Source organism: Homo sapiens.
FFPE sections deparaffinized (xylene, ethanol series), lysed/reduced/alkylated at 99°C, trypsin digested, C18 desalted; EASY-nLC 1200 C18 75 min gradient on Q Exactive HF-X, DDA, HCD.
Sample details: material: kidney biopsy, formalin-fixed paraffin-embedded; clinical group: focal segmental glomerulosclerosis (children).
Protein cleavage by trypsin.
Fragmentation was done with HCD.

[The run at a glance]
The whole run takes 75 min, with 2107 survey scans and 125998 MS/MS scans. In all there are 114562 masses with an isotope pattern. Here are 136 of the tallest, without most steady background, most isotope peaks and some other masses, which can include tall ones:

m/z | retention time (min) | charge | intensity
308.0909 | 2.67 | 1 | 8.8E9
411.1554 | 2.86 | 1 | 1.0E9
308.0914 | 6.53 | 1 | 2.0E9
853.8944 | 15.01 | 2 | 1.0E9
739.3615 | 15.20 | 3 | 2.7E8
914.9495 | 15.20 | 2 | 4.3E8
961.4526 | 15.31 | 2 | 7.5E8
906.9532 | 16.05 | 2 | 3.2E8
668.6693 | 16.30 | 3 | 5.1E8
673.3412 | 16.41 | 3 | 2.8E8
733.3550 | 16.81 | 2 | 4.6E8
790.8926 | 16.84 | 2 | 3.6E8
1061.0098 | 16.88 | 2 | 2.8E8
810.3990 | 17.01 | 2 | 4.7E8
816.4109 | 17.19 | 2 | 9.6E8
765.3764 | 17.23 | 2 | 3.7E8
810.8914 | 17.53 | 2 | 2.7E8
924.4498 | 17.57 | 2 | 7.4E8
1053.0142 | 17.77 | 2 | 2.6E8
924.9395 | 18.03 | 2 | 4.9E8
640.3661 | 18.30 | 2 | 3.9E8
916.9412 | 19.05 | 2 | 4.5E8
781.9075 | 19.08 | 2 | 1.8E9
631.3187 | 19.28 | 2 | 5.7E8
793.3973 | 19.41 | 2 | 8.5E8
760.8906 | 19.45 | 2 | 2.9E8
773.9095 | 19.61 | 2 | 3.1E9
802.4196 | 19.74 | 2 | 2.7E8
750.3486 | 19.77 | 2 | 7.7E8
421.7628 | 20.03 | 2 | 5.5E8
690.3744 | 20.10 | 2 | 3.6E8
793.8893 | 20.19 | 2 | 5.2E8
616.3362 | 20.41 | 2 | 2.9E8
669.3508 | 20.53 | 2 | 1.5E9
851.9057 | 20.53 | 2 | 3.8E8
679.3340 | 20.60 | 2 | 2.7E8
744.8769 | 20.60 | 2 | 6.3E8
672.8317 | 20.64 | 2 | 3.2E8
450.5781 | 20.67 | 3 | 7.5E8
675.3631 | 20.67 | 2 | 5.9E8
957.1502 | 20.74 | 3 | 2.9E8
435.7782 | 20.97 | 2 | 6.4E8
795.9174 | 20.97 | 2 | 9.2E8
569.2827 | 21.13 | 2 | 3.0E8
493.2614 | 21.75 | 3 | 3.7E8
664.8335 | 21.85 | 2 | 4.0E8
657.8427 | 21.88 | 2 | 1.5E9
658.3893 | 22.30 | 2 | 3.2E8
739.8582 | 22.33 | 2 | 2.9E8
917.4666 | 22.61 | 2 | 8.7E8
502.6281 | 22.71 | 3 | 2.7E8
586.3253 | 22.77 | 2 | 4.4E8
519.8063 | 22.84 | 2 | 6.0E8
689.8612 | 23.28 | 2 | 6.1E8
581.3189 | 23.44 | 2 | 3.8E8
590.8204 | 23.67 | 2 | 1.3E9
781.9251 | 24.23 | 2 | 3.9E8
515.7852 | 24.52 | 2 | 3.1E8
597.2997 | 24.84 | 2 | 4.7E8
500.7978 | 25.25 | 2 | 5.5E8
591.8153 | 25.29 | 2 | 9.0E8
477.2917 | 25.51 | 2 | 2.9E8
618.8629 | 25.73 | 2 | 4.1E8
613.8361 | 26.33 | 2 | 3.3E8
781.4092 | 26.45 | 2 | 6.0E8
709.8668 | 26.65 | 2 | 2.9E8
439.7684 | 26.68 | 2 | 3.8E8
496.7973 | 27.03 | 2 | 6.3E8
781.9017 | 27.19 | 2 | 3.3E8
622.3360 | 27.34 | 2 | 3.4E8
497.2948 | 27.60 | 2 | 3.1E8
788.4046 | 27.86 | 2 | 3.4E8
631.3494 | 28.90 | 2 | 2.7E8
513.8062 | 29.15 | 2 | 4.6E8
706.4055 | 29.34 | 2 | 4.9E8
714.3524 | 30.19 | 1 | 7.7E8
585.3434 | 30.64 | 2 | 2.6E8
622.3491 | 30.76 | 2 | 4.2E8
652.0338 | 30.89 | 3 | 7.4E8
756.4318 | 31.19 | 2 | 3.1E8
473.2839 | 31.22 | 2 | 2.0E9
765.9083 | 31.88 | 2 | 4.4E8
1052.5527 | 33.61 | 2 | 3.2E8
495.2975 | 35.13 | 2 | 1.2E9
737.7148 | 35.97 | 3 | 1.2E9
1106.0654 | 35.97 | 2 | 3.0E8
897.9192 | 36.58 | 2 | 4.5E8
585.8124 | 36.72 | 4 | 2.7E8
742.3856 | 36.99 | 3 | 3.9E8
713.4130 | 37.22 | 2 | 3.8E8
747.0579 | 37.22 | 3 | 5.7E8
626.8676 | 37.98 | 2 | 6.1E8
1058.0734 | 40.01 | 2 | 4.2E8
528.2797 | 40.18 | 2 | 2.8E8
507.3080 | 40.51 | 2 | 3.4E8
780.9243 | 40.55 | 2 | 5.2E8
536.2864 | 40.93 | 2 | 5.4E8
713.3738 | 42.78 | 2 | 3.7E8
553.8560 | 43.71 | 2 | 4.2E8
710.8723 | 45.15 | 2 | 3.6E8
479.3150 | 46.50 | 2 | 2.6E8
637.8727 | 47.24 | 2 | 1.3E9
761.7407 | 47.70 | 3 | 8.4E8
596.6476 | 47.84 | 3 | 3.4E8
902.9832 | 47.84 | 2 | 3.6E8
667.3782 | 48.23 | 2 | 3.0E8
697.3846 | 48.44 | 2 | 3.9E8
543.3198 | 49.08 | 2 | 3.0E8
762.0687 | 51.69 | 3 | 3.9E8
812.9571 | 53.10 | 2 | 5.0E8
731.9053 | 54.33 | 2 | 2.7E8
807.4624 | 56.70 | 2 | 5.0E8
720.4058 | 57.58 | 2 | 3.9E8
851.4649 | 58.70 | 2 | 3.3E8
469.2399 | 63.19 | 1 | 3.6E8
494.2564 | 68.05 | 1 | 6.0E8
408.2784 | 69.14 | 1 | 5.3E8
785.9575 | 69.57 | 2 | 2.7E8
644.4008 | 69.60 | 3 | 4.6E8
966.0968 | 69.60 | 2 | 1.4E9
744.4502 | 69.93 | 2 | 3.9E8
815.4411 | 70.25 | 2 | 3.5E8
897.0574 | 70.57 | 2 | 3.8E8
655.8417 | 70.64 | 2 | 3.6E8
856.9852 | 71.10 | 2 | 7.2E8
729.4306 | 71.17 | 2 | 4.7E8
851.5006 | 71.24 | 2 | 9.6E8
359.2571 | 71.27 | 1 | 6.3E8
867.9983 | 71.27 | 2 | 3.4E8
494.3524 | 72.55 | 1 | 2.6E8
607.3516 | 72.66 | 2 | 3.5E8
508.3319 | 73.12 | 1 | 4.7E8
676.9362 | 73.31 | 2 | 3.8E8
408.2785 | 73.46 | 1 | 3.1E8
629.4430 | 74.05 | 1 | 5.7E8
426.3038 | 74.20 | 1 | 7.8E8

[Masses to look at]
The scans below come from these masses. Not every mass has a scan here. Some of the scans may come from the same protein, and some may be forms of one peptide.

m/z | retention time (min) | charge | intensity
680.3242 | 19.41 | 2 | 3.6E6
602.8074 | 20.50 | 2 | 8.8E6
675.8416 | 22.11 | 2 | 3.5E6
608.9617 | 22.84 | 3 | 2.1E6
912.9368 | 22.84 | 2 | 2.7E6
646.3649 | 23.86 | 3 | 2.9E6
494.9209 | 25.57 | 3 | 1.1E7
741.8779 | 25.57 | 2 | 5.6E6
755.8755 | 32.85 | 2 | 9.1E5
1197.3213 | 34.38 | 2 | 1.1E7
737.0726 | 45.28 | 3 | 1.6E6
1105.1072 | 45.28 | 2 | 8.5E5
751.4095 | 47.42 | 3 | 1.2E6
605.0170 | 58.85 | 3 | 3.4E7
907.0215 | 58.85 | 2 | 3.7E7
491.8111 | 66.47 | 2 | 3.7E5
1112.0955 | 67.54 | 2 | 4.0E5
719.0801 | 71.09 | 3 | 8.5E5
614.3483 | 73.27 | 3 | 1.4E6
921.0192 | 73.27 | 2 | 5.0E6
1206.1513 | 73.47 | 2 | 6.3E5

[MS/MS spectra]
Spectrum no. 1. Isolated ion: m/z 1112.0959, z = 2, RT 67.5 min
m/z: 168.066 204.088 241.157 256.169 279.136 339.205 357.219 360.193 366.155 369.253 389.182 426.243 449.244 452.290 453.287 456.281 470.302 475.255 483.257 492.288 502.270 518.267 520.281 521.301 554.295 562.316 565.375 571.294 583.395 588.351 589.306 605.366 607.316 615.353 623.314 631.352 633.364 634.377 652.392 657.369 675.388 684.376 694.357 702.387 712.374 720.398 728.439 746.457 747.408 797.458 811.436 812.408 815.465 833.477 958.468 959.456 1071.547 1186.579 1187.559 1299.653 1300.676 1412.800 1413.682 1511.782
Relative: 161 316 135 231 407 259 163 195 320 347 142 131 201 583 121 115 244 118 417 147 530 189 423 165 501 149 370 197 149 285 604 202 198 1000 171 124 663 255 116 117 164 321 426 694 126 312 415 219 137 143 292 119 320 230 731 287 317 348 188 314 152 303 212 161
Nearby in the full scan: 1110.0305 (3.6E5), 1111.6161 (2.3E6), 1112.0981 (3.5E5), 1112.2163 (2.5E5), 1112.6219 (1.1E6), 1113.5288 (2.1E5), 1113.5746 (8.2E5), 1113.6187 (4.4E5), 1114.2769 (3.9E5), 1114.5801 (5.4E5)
What each peak is: b2 at 241.157, b4 at 426.243, b5 at 483.257, b6 at 554.295, b7-H2O at 623.314, a8 at 684.376, b8-H2O at 694.357, b8 at 712.374, y15-H2O 2+ at 747.408, b9 at 811.436, y10 at 958.468, y11 at 1071.547, y12 at 1186.579, y13 at 1299.653, y15 at 1511.782
Peptide matches: {"[Formyl]-LVGQGASAVLLDLPNSGGEAQAK": 0.40, "something else": 0.60}
From: 3-hydroxyacyl-CoA dehydrogenase type-2 (HSD17B10, Q99714), if the peptide is right

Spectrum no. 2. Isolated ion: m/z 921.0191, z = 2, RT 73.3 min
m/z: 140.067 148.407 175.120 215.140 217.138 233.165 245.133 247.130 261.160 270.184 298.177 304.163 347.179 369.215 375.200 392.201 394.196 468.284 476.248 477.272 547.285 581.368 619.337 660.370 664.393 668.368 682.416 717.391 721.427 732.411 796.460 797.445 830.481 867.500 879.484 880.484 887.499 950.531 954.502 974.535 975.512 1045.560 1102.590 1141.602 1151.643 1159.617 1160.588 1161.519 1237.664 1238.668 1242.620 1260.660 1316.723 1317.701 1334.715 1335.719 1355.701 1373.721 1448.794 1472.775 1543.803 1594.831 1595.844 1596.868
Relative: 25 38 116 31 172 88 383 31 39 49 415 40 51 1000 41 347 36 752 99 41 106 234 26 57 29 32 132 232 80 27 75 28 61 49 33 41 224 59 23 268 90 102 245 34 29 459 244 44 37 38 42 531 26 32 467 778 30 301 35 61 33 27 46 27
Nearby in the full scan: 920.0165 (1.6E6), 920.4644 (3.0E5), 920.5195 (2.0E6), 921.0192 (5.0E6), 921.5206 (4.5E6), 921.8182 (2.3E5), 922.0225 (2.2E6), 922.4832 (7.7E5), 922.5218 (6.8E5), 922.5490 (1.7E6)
What each peak is: y1 at 175.120, int IT at 215.140, a3 at 270.184, b3 at 298.177, y2 at 304.163, b4 at 369.215, y3 at 375.200, b5 at 468.284, y4 at 476.248, y5 at 547.285, b6 at 581.368, y6 at 660.370, b7 at 682.416, y7 at 717.391, b8-H2O at 721.427, b9 at 796.460, y8 at 830.481, b10 at 867.500, y9 at 887.499, y10 at 974.535, y11 at 1045.560, y12 at 1102.590, y13-H2O at 1141.602, y13 at 1159.617, y14 at 1260.660
Peptide matches: {"[Formyl]-GLVAVITGGASGLGLATAER": 0.90}
From: 3-hydroxyacyl-CoA dehydrogenase type-2 (HSD17B10, Q99714)

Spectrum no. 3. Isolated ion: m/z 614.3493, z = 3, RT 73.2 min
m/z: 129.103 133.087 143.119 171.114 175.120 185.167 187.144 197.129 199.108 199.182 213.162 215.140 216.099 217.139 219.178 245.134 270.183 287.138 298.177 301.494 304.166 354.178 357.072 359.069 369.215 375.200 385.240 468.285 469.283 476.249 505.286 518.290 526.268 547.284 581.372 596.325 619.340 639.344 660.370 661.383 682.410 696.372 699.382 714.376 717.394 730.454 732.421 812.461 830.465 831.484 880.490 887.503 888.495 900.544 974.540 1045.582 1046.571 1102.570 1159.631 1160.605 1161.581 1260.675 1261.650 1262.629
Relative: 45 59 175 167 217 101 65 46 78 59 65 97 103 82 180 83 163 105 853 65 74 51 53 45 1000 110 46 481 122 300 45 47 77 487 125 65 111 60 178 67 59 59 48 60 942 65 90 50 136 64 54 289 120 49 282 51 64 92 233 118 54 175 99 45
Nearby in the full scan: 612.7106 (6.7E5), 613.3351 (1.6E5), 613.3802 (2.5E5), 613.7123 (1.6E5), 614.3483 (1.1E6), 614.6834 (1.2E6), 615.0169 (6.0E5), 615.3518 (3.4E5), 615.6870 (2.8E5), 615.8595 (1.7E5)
Same neutral mass as scan 2, in a different charge state and at about the same time. Shared peaks include that scan's y7, y8, y9, y10, y11, y12, y13 and y14.
What each peak is: a2 at 171.114, y1 at 175.120, int LV-CO at 185.167, int IT-CO at 187.144, int IT-H2O at 197.129, b2 at 199.108, int LV at 213.162, int IT at 215.140, int TGG at 216.099, a3 at 270.183, y2-NH3 at 287.138, b3 at 298.177, y2 at 304.166, b4 at 369.215, y3 at 375.200, b5 at 468.285, y4 at 476.249, y5 at 547.284, b6 at 581.372, y6 at 660.370, b7 at 682.410, y7-H2O at 699.382, y7 at 717.394, y8-H2O at 812.461, y8 at 830.465, y9 at 887.503, y10 at 974.540, y11 at 1045.582, y12 at 1102.570, y13 at 1159.631, y14 at 1260.675
Peptide matches: {"[Formyl]-GLVAVITGGASGLGLATAER": 0.90}
From: 3-hydroxyacyl-CoA dehydrogenase type-2 (HSD17B10, Q99714)

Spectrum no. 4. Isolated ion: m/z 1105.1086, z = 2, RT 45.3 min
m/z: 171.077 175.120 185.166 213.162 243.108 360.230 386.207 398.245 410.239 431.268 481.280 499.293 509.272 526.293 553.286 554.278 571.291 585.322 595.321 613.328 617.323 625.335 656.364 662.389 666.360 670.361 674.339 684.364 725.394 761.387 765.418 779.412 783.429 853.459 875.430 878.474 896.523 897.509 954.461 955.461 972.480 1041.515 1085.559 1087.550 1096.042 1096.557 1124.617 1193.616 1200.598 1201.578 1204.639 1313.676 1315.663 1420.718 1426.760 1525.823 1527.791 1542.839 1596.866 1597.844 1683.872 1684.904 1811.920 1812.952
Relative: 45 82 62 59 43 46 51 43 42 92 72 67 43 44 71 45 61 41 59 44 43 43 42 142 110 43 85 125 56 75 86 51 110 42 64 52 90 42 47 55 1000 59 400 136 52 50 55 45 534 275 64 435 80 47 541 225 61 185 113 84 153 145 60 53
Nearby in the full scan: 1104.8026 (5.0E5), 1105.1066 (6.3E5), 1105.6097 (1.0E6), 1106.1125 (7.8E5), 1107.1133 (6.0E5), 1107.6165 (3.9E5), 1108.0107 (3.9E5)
What each peak is: -
Peptide matches: unidentified

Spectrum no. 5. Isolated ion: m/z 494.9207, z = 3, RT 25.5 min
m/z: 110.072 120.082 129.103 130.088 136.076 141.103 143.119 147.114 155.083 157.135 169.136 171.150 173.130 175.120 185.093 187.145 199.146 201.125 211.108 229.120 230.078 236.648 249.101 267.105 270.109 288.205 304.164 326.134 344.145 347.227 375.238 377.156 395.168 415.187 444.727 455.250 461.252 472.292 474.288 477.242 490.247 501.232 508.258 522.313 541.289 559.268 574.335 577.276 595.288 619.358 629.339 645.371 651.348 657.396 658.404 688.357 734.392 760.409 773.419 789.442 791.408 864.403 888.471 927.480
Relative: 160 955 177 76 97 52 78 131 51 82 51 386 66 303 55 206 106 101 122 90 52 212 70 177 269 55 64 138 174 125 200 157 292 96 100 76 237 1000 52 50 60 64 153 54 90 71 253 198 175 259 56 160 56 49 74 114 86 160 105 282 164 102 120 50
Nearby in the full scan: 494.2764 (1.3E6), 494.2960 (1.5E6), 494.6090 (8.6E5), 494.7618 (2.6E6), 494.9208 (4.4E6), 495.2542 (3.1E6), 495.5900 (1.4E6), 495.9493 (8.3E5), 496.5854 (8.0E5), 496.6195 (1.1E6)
What each peak is: Imm-H at 110.072, Imm-F at 120.082, int PG at 155.083, int IS-CO at 173.130, y1 at 175.120, int SP at 185.093, int IS at 201.125, y4 2+ at 236.648, b2-H2O at 249.101, b2 at 267.105, int PGD at 270.109, y2 at 288.205, y3 at 375.238, b3-H2O at 377.156, b3 at 395.168, y8 2+ at 444.727, y4 at 472.292, b4-H2O at 490.247, b4 at 508.258, b5-H2O at 577.276, b5 at 595.288, y5 at 619.358, y6 at 734.392, y7 at 791.408, b8 at 864.403, y8 at 888.471
Peptide matches: {"EHQISPGDFPSLR": 0.99}
From: EH domain-containing protein 1 (EHD1, Q9H4M9)

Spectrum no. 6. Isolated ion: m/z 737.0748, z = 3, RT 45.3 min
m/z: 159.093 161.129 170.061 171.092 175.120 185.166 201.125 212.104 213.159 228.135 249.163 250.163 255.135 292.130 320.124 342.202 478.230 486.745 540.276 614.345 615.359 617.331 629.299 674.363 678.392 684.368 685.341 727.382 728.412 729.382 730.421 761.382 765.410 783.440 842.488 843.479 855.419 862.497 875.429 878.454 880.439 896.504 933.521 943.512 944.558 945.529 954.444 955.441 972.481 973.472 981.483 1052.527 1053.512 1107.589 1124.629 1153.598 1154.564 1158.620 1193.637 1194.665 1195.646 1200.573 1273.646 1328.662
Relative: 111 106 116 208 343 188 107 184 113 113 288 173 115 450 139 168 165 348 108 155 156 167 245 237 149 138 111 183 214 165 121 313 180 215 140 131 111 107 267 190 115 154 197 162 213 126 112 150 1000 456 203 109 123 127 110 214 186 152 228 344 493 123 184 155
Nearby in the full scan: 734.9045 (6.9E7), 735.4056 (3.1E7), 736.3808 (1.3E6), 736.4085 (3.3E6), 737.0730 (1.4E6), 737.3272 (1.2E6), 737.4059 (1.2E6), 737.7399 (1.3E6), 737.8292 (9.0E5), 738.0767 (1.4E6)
What each peak is: y1 at 161.129, a2 at 185.166, b2 at 213.159, int LLD at 342.202, y10-NH3 2+ at 478.230, y10 2+ at 486.745, y6 at 617.331, b8 at 684.368, y8 at 761.382, b9 at 783.440, y9 at 875.429, b10 at 896.504, y10-NH3 at 955.441, y10 at 972.481, b12-NH3 at 1107.589, b12 at 1124.629, y12 at 1200.573
Peptide matches: {"LVGQGASAVLLDLPNSGGEAQAK[Methyl]": 0.25, "LVGQGASAVLLDLPNSGGE[Methyl]AQAK": 0.15, "something else": 0.60}
From: 3-hydroxyacyl-CoA dehydrogenase type-2 (HSD17B10, Q99714), if the peptide is right

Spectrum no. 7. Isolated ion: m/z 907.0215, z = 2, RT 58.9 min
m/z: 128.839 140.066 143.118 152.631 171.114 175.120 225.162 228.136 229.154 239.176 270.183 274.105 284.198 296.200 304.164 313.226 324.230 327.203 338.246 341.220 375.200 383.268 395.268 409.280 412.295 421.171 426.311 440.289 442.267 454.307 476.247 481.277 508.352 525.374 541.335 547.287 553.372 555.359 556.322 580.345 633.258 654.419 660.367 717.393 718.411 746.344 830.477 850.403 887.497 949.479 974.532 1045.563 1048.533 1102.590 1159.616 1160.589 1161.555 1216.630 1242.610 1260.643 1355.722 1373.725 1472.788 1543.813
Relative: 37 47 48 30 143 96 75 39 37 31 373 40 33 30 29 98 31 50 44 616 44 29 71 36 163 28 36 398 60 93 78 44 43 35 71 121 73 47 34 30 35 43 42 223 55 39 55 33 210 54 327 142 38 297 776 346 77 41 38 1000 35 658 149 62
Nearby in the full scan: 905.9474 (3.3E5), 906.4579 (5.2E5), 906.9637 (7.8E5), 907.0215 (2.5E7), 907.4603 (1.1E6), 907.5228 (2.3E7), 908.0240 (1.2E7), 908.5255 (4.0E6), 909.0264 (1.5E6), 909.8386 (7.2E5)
Against scan 2, the neutral mass is about 28.00 Da lighter. Shared peaks include scan 2's y6, y7, y8, y9, y10, y11, y12 and y13. Moved by the same mass: scan 2's b3 to 270.183, b4 to 341.220, b5 to 440.289, b6 to 553.372, b7 to 654.419.
What each peak is: a2 at 143.118, b2 at 171.114, y1 at 175.120, int GLG at 228.136, b3 at 270.183, int LVA at 284.198, y2 at 304.164, a4 at 313.226, b4 at 341.220, y3 at 375.200, int LVAV at 383.268, a5 at 412.295, b5 at 440.289, y4 at 476.247, y5 at 547.287, b6 at 553.372, b7 at 654.419, y6 at 660.367, y7 at 717.393, y8 at 830.477, y9 at 887.497, y10 at 974.532, y11 at 1045.563, y12 at 1102.590, y13 at 1159.616, y15-H2O at 1355.722
Peptide matches: {"GLVAVITGGASGLGLATAER": 0.99}
From: 3-hydroxyacyl-CoA dehydrogenase type-2 (HSD17B10, Q99714)

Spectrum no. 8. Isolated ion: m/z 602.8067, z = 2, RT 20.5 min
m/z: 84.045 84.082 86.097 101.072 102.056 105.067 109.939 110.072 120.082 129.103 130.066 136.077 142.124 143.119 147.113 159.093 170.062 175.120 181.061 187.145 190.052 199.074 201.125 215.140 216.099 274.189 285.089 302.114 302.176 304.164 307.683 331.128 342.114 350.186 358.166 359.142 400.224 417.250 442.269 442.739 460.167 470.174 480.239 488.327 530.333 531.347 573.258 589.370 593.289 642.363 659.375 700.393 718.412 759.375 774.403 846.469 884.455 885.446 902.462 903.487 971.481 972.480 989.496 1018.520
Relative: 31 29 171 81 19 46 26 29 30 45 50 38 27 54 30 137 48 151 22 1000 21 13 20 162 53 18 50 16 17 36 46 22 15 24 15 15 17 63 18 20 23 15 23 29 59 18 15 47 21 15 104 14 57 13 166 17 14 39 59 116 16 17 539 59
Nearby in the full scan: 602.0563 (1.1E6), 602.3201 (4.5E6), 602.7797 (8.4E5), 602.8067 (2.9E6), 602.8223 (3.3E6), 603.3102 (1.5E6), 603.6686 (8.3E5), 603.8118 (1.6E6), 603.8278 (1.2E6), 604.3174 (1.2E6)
What each peak is: Imm-E-H2O at 84.045, Imm-L/I at 86.097, Imm-Q at 101.072, Imm-E at 102.056, Imm-W at 159.093, y1 at 175.120, y2 at 274.189, b2 at 302.114, b3 at 359.142, b4-NH3 at 470.174, y4 at 488.327, y5 at 589.370, y6-H2O at 700.393, y6 at 718.412, y7 at 846.469, y8 at 903.487, y9 at 1018.520
Peptide matches: {"WDGQETTLVR": 0.99}
From: Fatty acid-binding protein, heart (FABP3, P05413)
Apparently also in the isolation window: TISQDEILER, charge 2, m/z 602.32; its peaks: b2 at 215.140, y2 at 304.164, y3 at 417.250, y4 at 530.333, y5 at 659.375, y6 at 774.403, y7 at 902.462, y8 at 989.496

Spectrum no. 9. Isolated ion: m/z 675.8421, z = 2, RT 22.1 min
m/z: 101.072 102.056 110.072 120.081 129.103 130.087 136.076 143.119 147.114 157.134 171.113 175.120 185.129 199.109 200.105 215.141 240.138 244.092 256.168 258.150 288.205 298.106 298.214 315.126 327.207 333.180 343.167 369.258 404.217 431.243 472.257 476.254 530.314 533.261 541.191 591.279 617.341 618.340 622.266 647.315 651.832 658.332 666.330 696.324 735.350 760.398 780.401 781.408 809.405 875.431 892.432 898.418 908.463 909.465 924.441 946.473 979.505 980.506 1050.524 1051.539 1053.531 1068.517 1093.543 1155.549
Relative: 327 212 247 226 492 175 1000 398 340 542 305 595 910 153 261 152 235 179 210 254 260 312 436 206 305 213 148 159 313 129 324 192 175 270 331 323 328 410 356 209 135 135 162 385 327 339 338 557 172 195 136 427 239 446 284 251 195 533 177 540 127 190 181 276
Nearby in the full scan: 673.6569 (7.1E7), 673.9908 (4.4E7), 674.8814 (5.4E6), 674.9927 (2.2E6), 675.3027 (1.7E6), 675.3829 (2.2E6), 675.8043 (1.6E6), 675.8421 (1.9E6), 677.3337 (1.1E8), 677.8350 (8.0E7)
What each peak is: Imm-Q at 101.072, Imm-E at 102.056, Imm-F at 120.081, y1-H2O at 129.103, y1-NH3 at 130.087, y1 at 147.114, b2-H2O at 240.138, b2 at 258.150, y4 at 476.254, b7 at 875.431, y8 at 946.473, y9 at 1093.543
Peptide matches: {"KEFDINQQNSK": 0.90}
From: Myosin-6 (MYH6, P13533)
Apparently also in the isolation window: ALIAAQYSGAQVR, charge 2, m/z 674.38; its peaks: y1 at 175.120, b2 at 185.129, b4 at 369.258, y5 at 530.314, y6 at 617.341, y9 at 979.505

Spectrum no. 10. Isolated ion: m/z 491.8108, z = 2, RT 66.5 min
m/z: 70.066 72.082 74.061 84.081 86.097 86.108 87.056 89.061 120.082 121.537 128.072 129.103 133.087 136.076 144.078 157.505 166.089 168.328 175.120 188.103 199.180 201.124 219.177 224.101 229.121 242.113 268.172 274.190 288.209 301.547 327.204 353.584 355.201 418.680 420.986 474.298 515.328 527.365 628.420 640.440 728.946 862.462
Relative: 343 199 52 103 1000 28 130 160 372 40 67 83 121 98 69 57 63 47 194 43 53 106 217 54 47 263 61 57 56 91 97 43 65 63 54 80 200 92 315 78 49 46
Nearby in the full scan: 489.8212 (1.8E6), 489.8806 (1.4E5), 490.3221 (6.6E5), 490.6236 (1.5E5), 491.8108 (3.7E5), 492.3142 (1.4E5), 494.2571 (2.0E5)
What each peak is: Imm-V at 72.082, Imm-L/I at 86.097, Imm-N at 87.056, b1 at 128.072, y1 at 175.120, b2 at 242.113, y2 at 274.190, a3 at 327.204, b3 at 355.201, y5 at 628.420
Peptide matches: {"[Formyl]-VNLLQIVR": 0.85, "something else": 0.15}
From: NADH dehydrogenase [ubiquinone] 1 beta subcomplex subunit 1 (NDUFB1, O75438)

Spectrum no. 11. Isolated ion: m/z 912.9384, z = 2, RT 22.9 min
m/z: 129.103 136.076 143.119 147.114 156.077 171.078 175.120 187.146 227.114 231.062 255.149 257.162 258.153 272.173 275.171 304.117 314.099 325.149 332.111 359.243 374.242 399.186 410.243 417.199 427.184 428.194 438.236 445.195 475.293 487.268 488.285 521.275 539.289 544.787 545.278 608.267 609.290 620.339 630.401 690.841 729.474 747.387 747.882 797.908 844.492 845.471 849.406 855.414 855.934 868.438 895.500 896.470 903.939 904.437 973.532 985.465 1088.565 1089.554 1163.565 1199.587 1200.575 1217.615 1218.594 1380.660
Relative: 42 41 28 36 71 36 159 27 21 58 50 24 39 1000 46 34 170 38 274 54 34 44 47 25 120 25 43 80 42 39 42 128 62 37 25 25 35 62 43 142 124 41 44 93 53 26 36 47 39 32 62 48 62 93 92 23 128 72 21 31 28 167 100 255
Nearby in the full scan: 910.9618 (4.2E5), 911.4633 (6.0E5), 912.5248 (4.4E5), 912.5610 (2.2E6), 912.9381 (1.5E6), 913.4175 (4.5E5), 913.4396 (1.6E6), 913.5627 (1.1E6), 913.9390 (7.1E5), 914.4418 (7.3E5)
What each peak is: Imm-Y at 136.076, y1 at 175.120, b2 at 231.062, a3 at 304.117, b3-H2O at 314.099, b3 at 332.111, y3 at 359.243, a4 at 417.199, b4-H2O at 427.184, b4 at 445.195, y8 2+ at 487.268, y4 at 488.285, y9 2+ at 544.787, b5 at 608.267, y5 at 630.401, y11 2+ at 690.841, y6 at 729.474, y12 2+ at 747.387, y12 2+ 13C at 747.882, y13 2+ at 797.908, y7 at 844.492, y14 2+ at 855.414, p-H2O 2+ at 903.939, p-NH3 2+ at 904.437, y8 at 973.532, y9 at 1088.565, y10-H2O at 1199.587, y10-NH3 at 1200.575, y10 at 1217.615, y11 at 1380.660
Peptide matches: {"DDTIYEDEDVK[Methyl]EAIR": 0.90}
From: Cytochrome b-c1 complex subunit 7 (UQCRB, P14927)

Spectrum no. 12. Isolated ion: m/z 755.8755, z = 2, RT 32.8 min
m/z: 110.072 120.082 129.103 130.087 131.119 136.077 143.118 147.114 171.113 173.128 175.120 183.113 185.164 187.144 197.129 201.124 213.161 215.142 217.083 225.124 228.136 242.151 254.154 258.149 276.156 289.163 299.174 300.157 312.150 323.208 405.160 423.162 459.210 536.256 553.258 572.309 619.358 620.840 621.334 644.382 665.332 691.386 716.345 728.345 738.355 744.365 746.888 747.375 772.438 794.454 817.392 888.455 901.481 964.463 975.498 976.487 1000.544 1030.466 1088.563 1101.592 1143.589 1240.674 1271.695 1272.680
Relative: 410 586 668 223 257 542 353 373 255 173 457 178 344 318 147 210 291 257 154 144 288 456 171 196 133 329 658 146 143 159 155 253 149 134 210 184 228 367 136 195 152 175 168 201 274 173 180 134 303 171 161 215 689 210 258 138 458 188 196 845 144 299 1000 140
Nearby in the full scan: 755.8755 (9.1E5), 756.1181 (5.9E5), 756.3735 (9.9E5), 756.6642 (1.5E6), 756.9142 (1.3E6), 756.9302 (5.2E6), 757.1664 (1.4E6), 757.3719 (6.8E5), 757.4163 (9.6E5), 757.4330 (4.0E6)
What each peak is: -
Peptide matches: no reliable match

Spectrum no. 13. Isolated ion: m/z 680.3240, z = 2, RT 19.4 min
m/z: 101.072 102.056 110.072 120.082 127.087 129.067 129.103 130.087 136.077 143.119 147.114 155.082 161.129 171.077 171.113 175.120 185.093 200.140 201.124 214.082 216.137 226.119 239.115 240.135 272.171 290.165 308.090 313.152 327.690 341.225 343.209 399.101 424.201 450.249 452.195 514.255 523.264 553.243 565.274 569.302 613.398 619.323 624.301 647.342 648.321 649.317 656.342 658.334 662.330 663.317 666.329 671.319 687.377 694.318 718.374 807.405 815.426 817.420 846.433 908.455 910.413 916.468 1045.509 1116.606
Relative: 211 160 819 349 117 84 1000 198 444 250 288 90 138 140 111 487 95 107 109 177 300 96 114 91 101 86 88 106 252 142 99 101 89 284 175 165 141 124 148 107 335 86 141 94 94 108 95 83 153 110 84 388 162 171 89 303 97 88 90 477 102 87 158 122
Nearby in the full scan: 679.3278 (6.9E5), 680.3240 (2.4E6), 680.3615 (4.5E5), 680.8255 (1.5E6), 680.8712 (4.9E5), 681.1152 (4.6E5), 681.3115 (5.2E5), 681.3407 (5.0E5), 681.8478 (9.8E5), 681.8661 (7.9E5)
What each peak is: Imm-Q at 101.072, Imm-E at 102.056, Imm-H at 110.072, Imm-F at 120.082, y1 at 175.120, b2 at 214.082, y3 at 450.249, b4 at 452.195, y8-H2O 2+ at 514.255, y8 2+ at 523.264, b5 at 553.243, y4 at 565.274, b6-H2O at 648.321, b6 at 666.329, p-H2O 2+ at 671.319, y5 at 694.318, y6 at 807.405, y7 at 908.455, b8 at 910.413, y8 at 1045.509
Peptide matches: {"[Formyl]-GQTHTLEDFQR": 0.85, "something else": 0.15}
From: 3-hydroxyacyl-CoA dehydrogenase type-2 (HSD17B10, Q99714)

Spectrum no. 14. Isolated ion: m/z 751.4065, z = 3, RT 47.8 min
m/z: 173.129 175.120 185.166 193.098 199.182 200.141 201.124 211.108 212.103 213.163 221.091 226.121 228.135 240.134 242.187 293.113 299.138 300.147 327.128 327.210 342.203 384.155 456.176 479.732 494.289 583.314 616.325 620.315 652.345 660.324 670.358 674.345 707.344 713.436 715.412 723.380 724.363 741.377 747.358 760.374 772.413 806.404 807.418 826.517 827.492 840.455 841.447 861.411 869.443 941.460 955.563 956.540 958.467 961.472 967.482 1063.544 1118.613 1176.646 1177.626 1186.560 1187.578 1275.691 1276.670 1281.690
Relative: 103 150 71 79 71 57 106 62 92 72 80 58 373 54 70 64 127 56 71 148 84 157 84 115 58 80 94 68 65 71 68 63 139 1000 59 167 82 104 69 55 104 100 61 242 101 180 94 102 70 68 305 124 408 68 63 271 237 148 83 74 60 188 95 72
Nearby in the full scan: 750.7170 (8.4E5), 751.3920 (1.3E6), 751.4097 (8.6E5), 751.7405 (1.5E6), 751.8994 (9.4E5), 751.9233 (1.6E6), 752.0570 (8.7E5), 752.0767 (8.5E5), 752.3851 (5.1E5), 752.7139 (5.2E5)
What each peak is: y2-NH3 at 201.124, a2 at 242.187, int LLD at 342.203, y10 2+ at 479.732, b6 at 583.314, b7-H2O at 652.345, y7 at 660.324, b7 at 670.358, b8-H2O at 723.380, b8-NH3 at 724.363, b8 at 741.377, y8 at 747.358, b9 at 840.455, y9 at 861.411, y10 at 958.467, y12 at 1186.560
Peptide matches: {"[Carbamidomethyl]-LVGQGASAVLLDLPNSGGEAQAK": 0.30, "something else": 0.70}
From: 3-hydroxyacyl-CoA dehydrogenase type-2 (HSD17B10, Q99714), if the peptide is right

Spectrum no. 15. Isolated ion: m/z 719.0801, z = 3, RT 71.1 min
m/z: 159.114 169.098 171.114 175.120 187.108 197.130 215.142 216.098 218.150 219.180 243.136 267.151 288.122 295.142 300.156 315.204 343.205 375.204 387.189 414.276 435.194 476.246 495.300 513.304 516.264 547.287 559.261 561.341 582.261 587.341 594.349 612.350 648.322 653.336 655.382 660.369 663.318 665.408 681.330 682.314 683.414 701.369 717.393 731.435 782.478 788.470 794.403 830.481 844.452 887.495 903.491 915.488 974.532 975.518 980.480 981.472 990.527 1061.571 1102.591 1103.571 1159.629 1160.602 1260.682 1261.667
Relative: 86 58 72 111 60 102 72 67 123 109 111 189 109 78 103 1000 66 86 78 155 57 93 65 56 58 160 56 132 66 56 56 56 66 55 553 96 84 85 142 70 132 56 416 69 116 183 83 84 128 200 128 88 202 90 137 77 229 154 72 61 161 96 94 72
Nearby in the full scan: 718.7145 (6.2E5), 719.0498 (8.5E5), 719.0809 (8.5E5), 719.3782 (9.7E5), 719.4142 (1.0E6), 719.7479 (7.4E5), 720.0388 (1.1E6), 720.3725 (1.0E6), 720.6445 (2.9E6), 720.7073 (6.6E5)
Relative to scan 3, the neutral mass is about 314.19 Da heavier. The peaks in common include that scan's y6, y7, y8, y9, y10, y12, y13 and y14. Shifted by that mass: scan 3's b2 to 513.304 (b5 here), b4 to 683.414 (b7 here), b5 to 782.478 (b8 here).
What each peak is: a2 at 159.114, b2-H2O at 169.098, int GL at 171.114, y1 at 175.120, b2 at 187.108, int IT-H2O at 197.130, int IT at 215.142, int TGG at 216.098, a3 at 315.204, b3 at 343.205, y3 at 375.204, y4 at 476.246, b5-H2O at 495.300, b5 at 513.304, y5 at 547.287, y6 at 660.369, b7-H2O at 665.408, b7 at 683.414, y7 at 717.393, b8 at 782.478, y8 at 830.481, y9 at 887.495, y10 at 974.532, y12 at 1102.591, y13 at 1159.629, y14 at 1260.682
Peptide matches: {"SVK[Formyl]GLVAVITGGASGLGLATAER": 0.85, "something else": 0.15}
From: 3-hydroxyacyl-CoA dehydrogenase type-2 (HSD17B10, Q99714)

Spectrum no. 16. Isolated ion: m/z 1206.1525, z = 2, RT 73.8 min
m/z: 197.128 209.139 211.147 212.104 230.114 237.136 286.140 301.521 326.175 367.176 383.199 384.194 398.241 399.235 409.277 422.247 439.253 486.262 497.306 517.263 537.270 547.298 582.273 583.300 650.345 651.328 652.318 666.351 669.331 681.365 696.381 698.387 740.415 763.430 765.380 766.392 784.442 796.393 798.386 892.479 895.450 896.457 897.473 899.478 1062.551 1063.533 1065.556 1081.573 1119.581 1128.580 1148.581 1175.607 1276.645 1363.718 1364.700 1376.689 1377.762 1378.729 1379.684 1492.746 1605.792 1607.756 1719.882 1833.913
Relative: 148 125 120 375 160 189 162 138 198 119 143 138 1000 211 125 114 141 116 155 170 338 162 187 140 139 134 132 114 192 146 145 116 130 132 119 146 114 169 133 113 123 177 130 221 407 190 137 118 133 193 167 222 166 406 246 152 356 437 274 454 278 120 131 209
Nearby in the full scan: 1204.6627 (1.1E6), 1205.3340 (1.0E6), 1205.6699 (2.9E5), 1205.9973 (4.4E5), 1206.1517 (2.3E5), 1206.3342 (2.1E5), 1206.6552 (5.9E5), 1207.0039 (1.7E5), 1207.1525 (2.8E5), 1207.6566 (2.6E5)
What each peak is: y4 at 398.241, int PIDL at 439.253, y5 at 497.306, int PNPIDL at 650.345, y9 at 899.478, y10 at 1062.551, y21-NH3 2+ at 1119.581, y11 at 1175.607, y13 at 1363.718, y14 at 1492.746, y17 at 1833.913
Peptide matches: {"GVPNPIDLLESTLYESSVVPGPK": 0.90}
From: Transient receptor potential cation channel subfamily V member 4 (TRPV4, Q9HBA0)

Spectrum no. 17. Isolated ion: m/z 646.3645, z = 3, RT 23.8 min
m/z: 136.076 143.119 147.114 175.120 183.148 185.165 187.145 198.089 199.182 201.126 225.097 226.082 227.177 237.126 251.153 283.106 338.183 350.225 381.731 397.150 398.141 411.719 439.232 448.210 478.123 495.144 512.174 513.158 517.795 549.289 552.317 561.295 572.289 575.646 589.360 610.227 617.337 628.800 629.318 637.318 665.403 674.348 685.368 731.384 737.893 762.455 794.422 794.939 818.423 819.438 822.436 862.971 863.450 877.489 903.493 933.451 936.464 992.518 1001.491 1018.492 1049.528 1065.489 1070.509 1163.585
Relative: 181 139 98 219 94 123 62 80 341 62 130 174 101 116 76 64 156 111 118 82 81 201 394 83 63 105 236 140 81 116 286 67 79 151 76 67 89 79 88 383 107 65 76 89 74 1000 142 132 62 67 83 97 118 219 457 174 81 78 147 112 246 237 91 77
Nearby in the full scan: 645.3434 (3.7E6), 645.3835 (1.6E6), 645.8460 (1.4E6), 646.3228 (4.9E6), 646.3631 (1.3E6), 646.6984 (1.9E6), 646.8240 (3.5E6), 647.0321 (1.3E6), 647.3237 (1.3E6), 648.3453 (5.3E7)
What each peak is: y1 at 175.120, a2 at 185.165, b3 at 350.225, b8 2+ at 517.795, y14 3+ at 575.646, y5 at 589.360, y12 2+ at 737.893, y13 2+ at 794.422, y14 2+ at 862.971, y8 at 903.493, y9-NH3 at 1001.491
Peptide matches: {"LVHLQK[Methyl]WDGQETTLVR": 0.30, "LVHLQKWD[Methyl]GQETTLVR": 0.05, "something else": 0.65}
From: Fatty acid-binding protein, heart (FABP3, P05413), if the peptide is right

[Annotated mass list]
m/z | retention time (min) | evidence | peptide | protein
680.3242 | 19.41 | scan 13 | [Formyl]-GQTHTLEDFQR | HSD17B10
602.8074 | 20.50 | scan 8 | WDGQETTLVR | FABP3
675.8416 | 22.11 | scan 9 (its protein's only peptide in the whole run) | KEFDINQQNSK | MYH6 (rests on one peptide)
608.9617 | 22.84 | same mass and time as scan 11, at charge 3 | DDTIYEDEDVK[Methyl]EAIR | UQCRB
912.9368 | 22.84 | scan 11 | DDTIYEDEDVK[Methyl]EAIR | UQCRB
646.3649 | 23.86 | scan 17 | LVHLQK[Methyl]WDGQETTLVR (only a guess) | FABP3, if the peptide is right
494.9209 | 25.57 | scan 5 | EHQISPGDFPSLR | EHD1
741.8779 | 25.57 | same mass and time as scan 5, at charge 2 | EHQISPGDFPSLR | EHD1
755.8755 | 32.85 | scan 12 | unknown | -
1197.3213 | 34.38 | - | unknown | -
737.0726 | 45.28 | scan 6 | LVGQGASAVLLDLPNSGGEAQAK[Methyl] (only a guess) | HSD17B10, if the peptide is right
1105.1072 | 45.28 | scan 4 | unknown | -
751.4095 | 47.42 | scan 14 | [Carbamidomethyl]-LVGQGASAVLLDLPNSGGEAQAK (only a guess) | HSD17B10, if the peptide is right
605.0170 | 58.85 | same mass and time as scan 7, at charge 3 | GLVAVITGGASGLGLATAER | HSD17B10
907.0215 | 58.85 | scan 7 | GLVAVITGGASGLGLATAER | HSD17B10
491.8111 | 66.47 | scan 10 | [Formyl]-VNLLQIVR | NDUFB1
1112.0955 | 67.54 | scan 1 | [Formyl]-LVGQGASAVLLDLPNSGGEAQAK (only a guess) | HSD17B10, if the peptide is right
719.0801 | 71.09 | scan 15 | SVK[Formyl]GLVAVITGGASGLGLATAER | HSD17B10
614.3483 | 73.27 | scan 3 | [Formyl]-GLVAVITGGASGLGLATAER | HSD17B10
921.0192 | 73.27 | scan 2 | [Formyl]-GLVAVITGGASGLGLATAER | HSD17B10
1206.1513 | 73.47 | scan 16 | GVPNPIDLLESTLYESSVVPGPK | TRPV4

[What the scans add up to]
- Scans 2, 3, 7, 13 and 15: 3 peptides of 3-hydroxyacyl-CoA dehydrogenase type-2 (HSD17B10, Q99714). These scans cover residues 7-29 and 106-116 of its 261 residues. Scans 1, 6 and 14 may belong here too.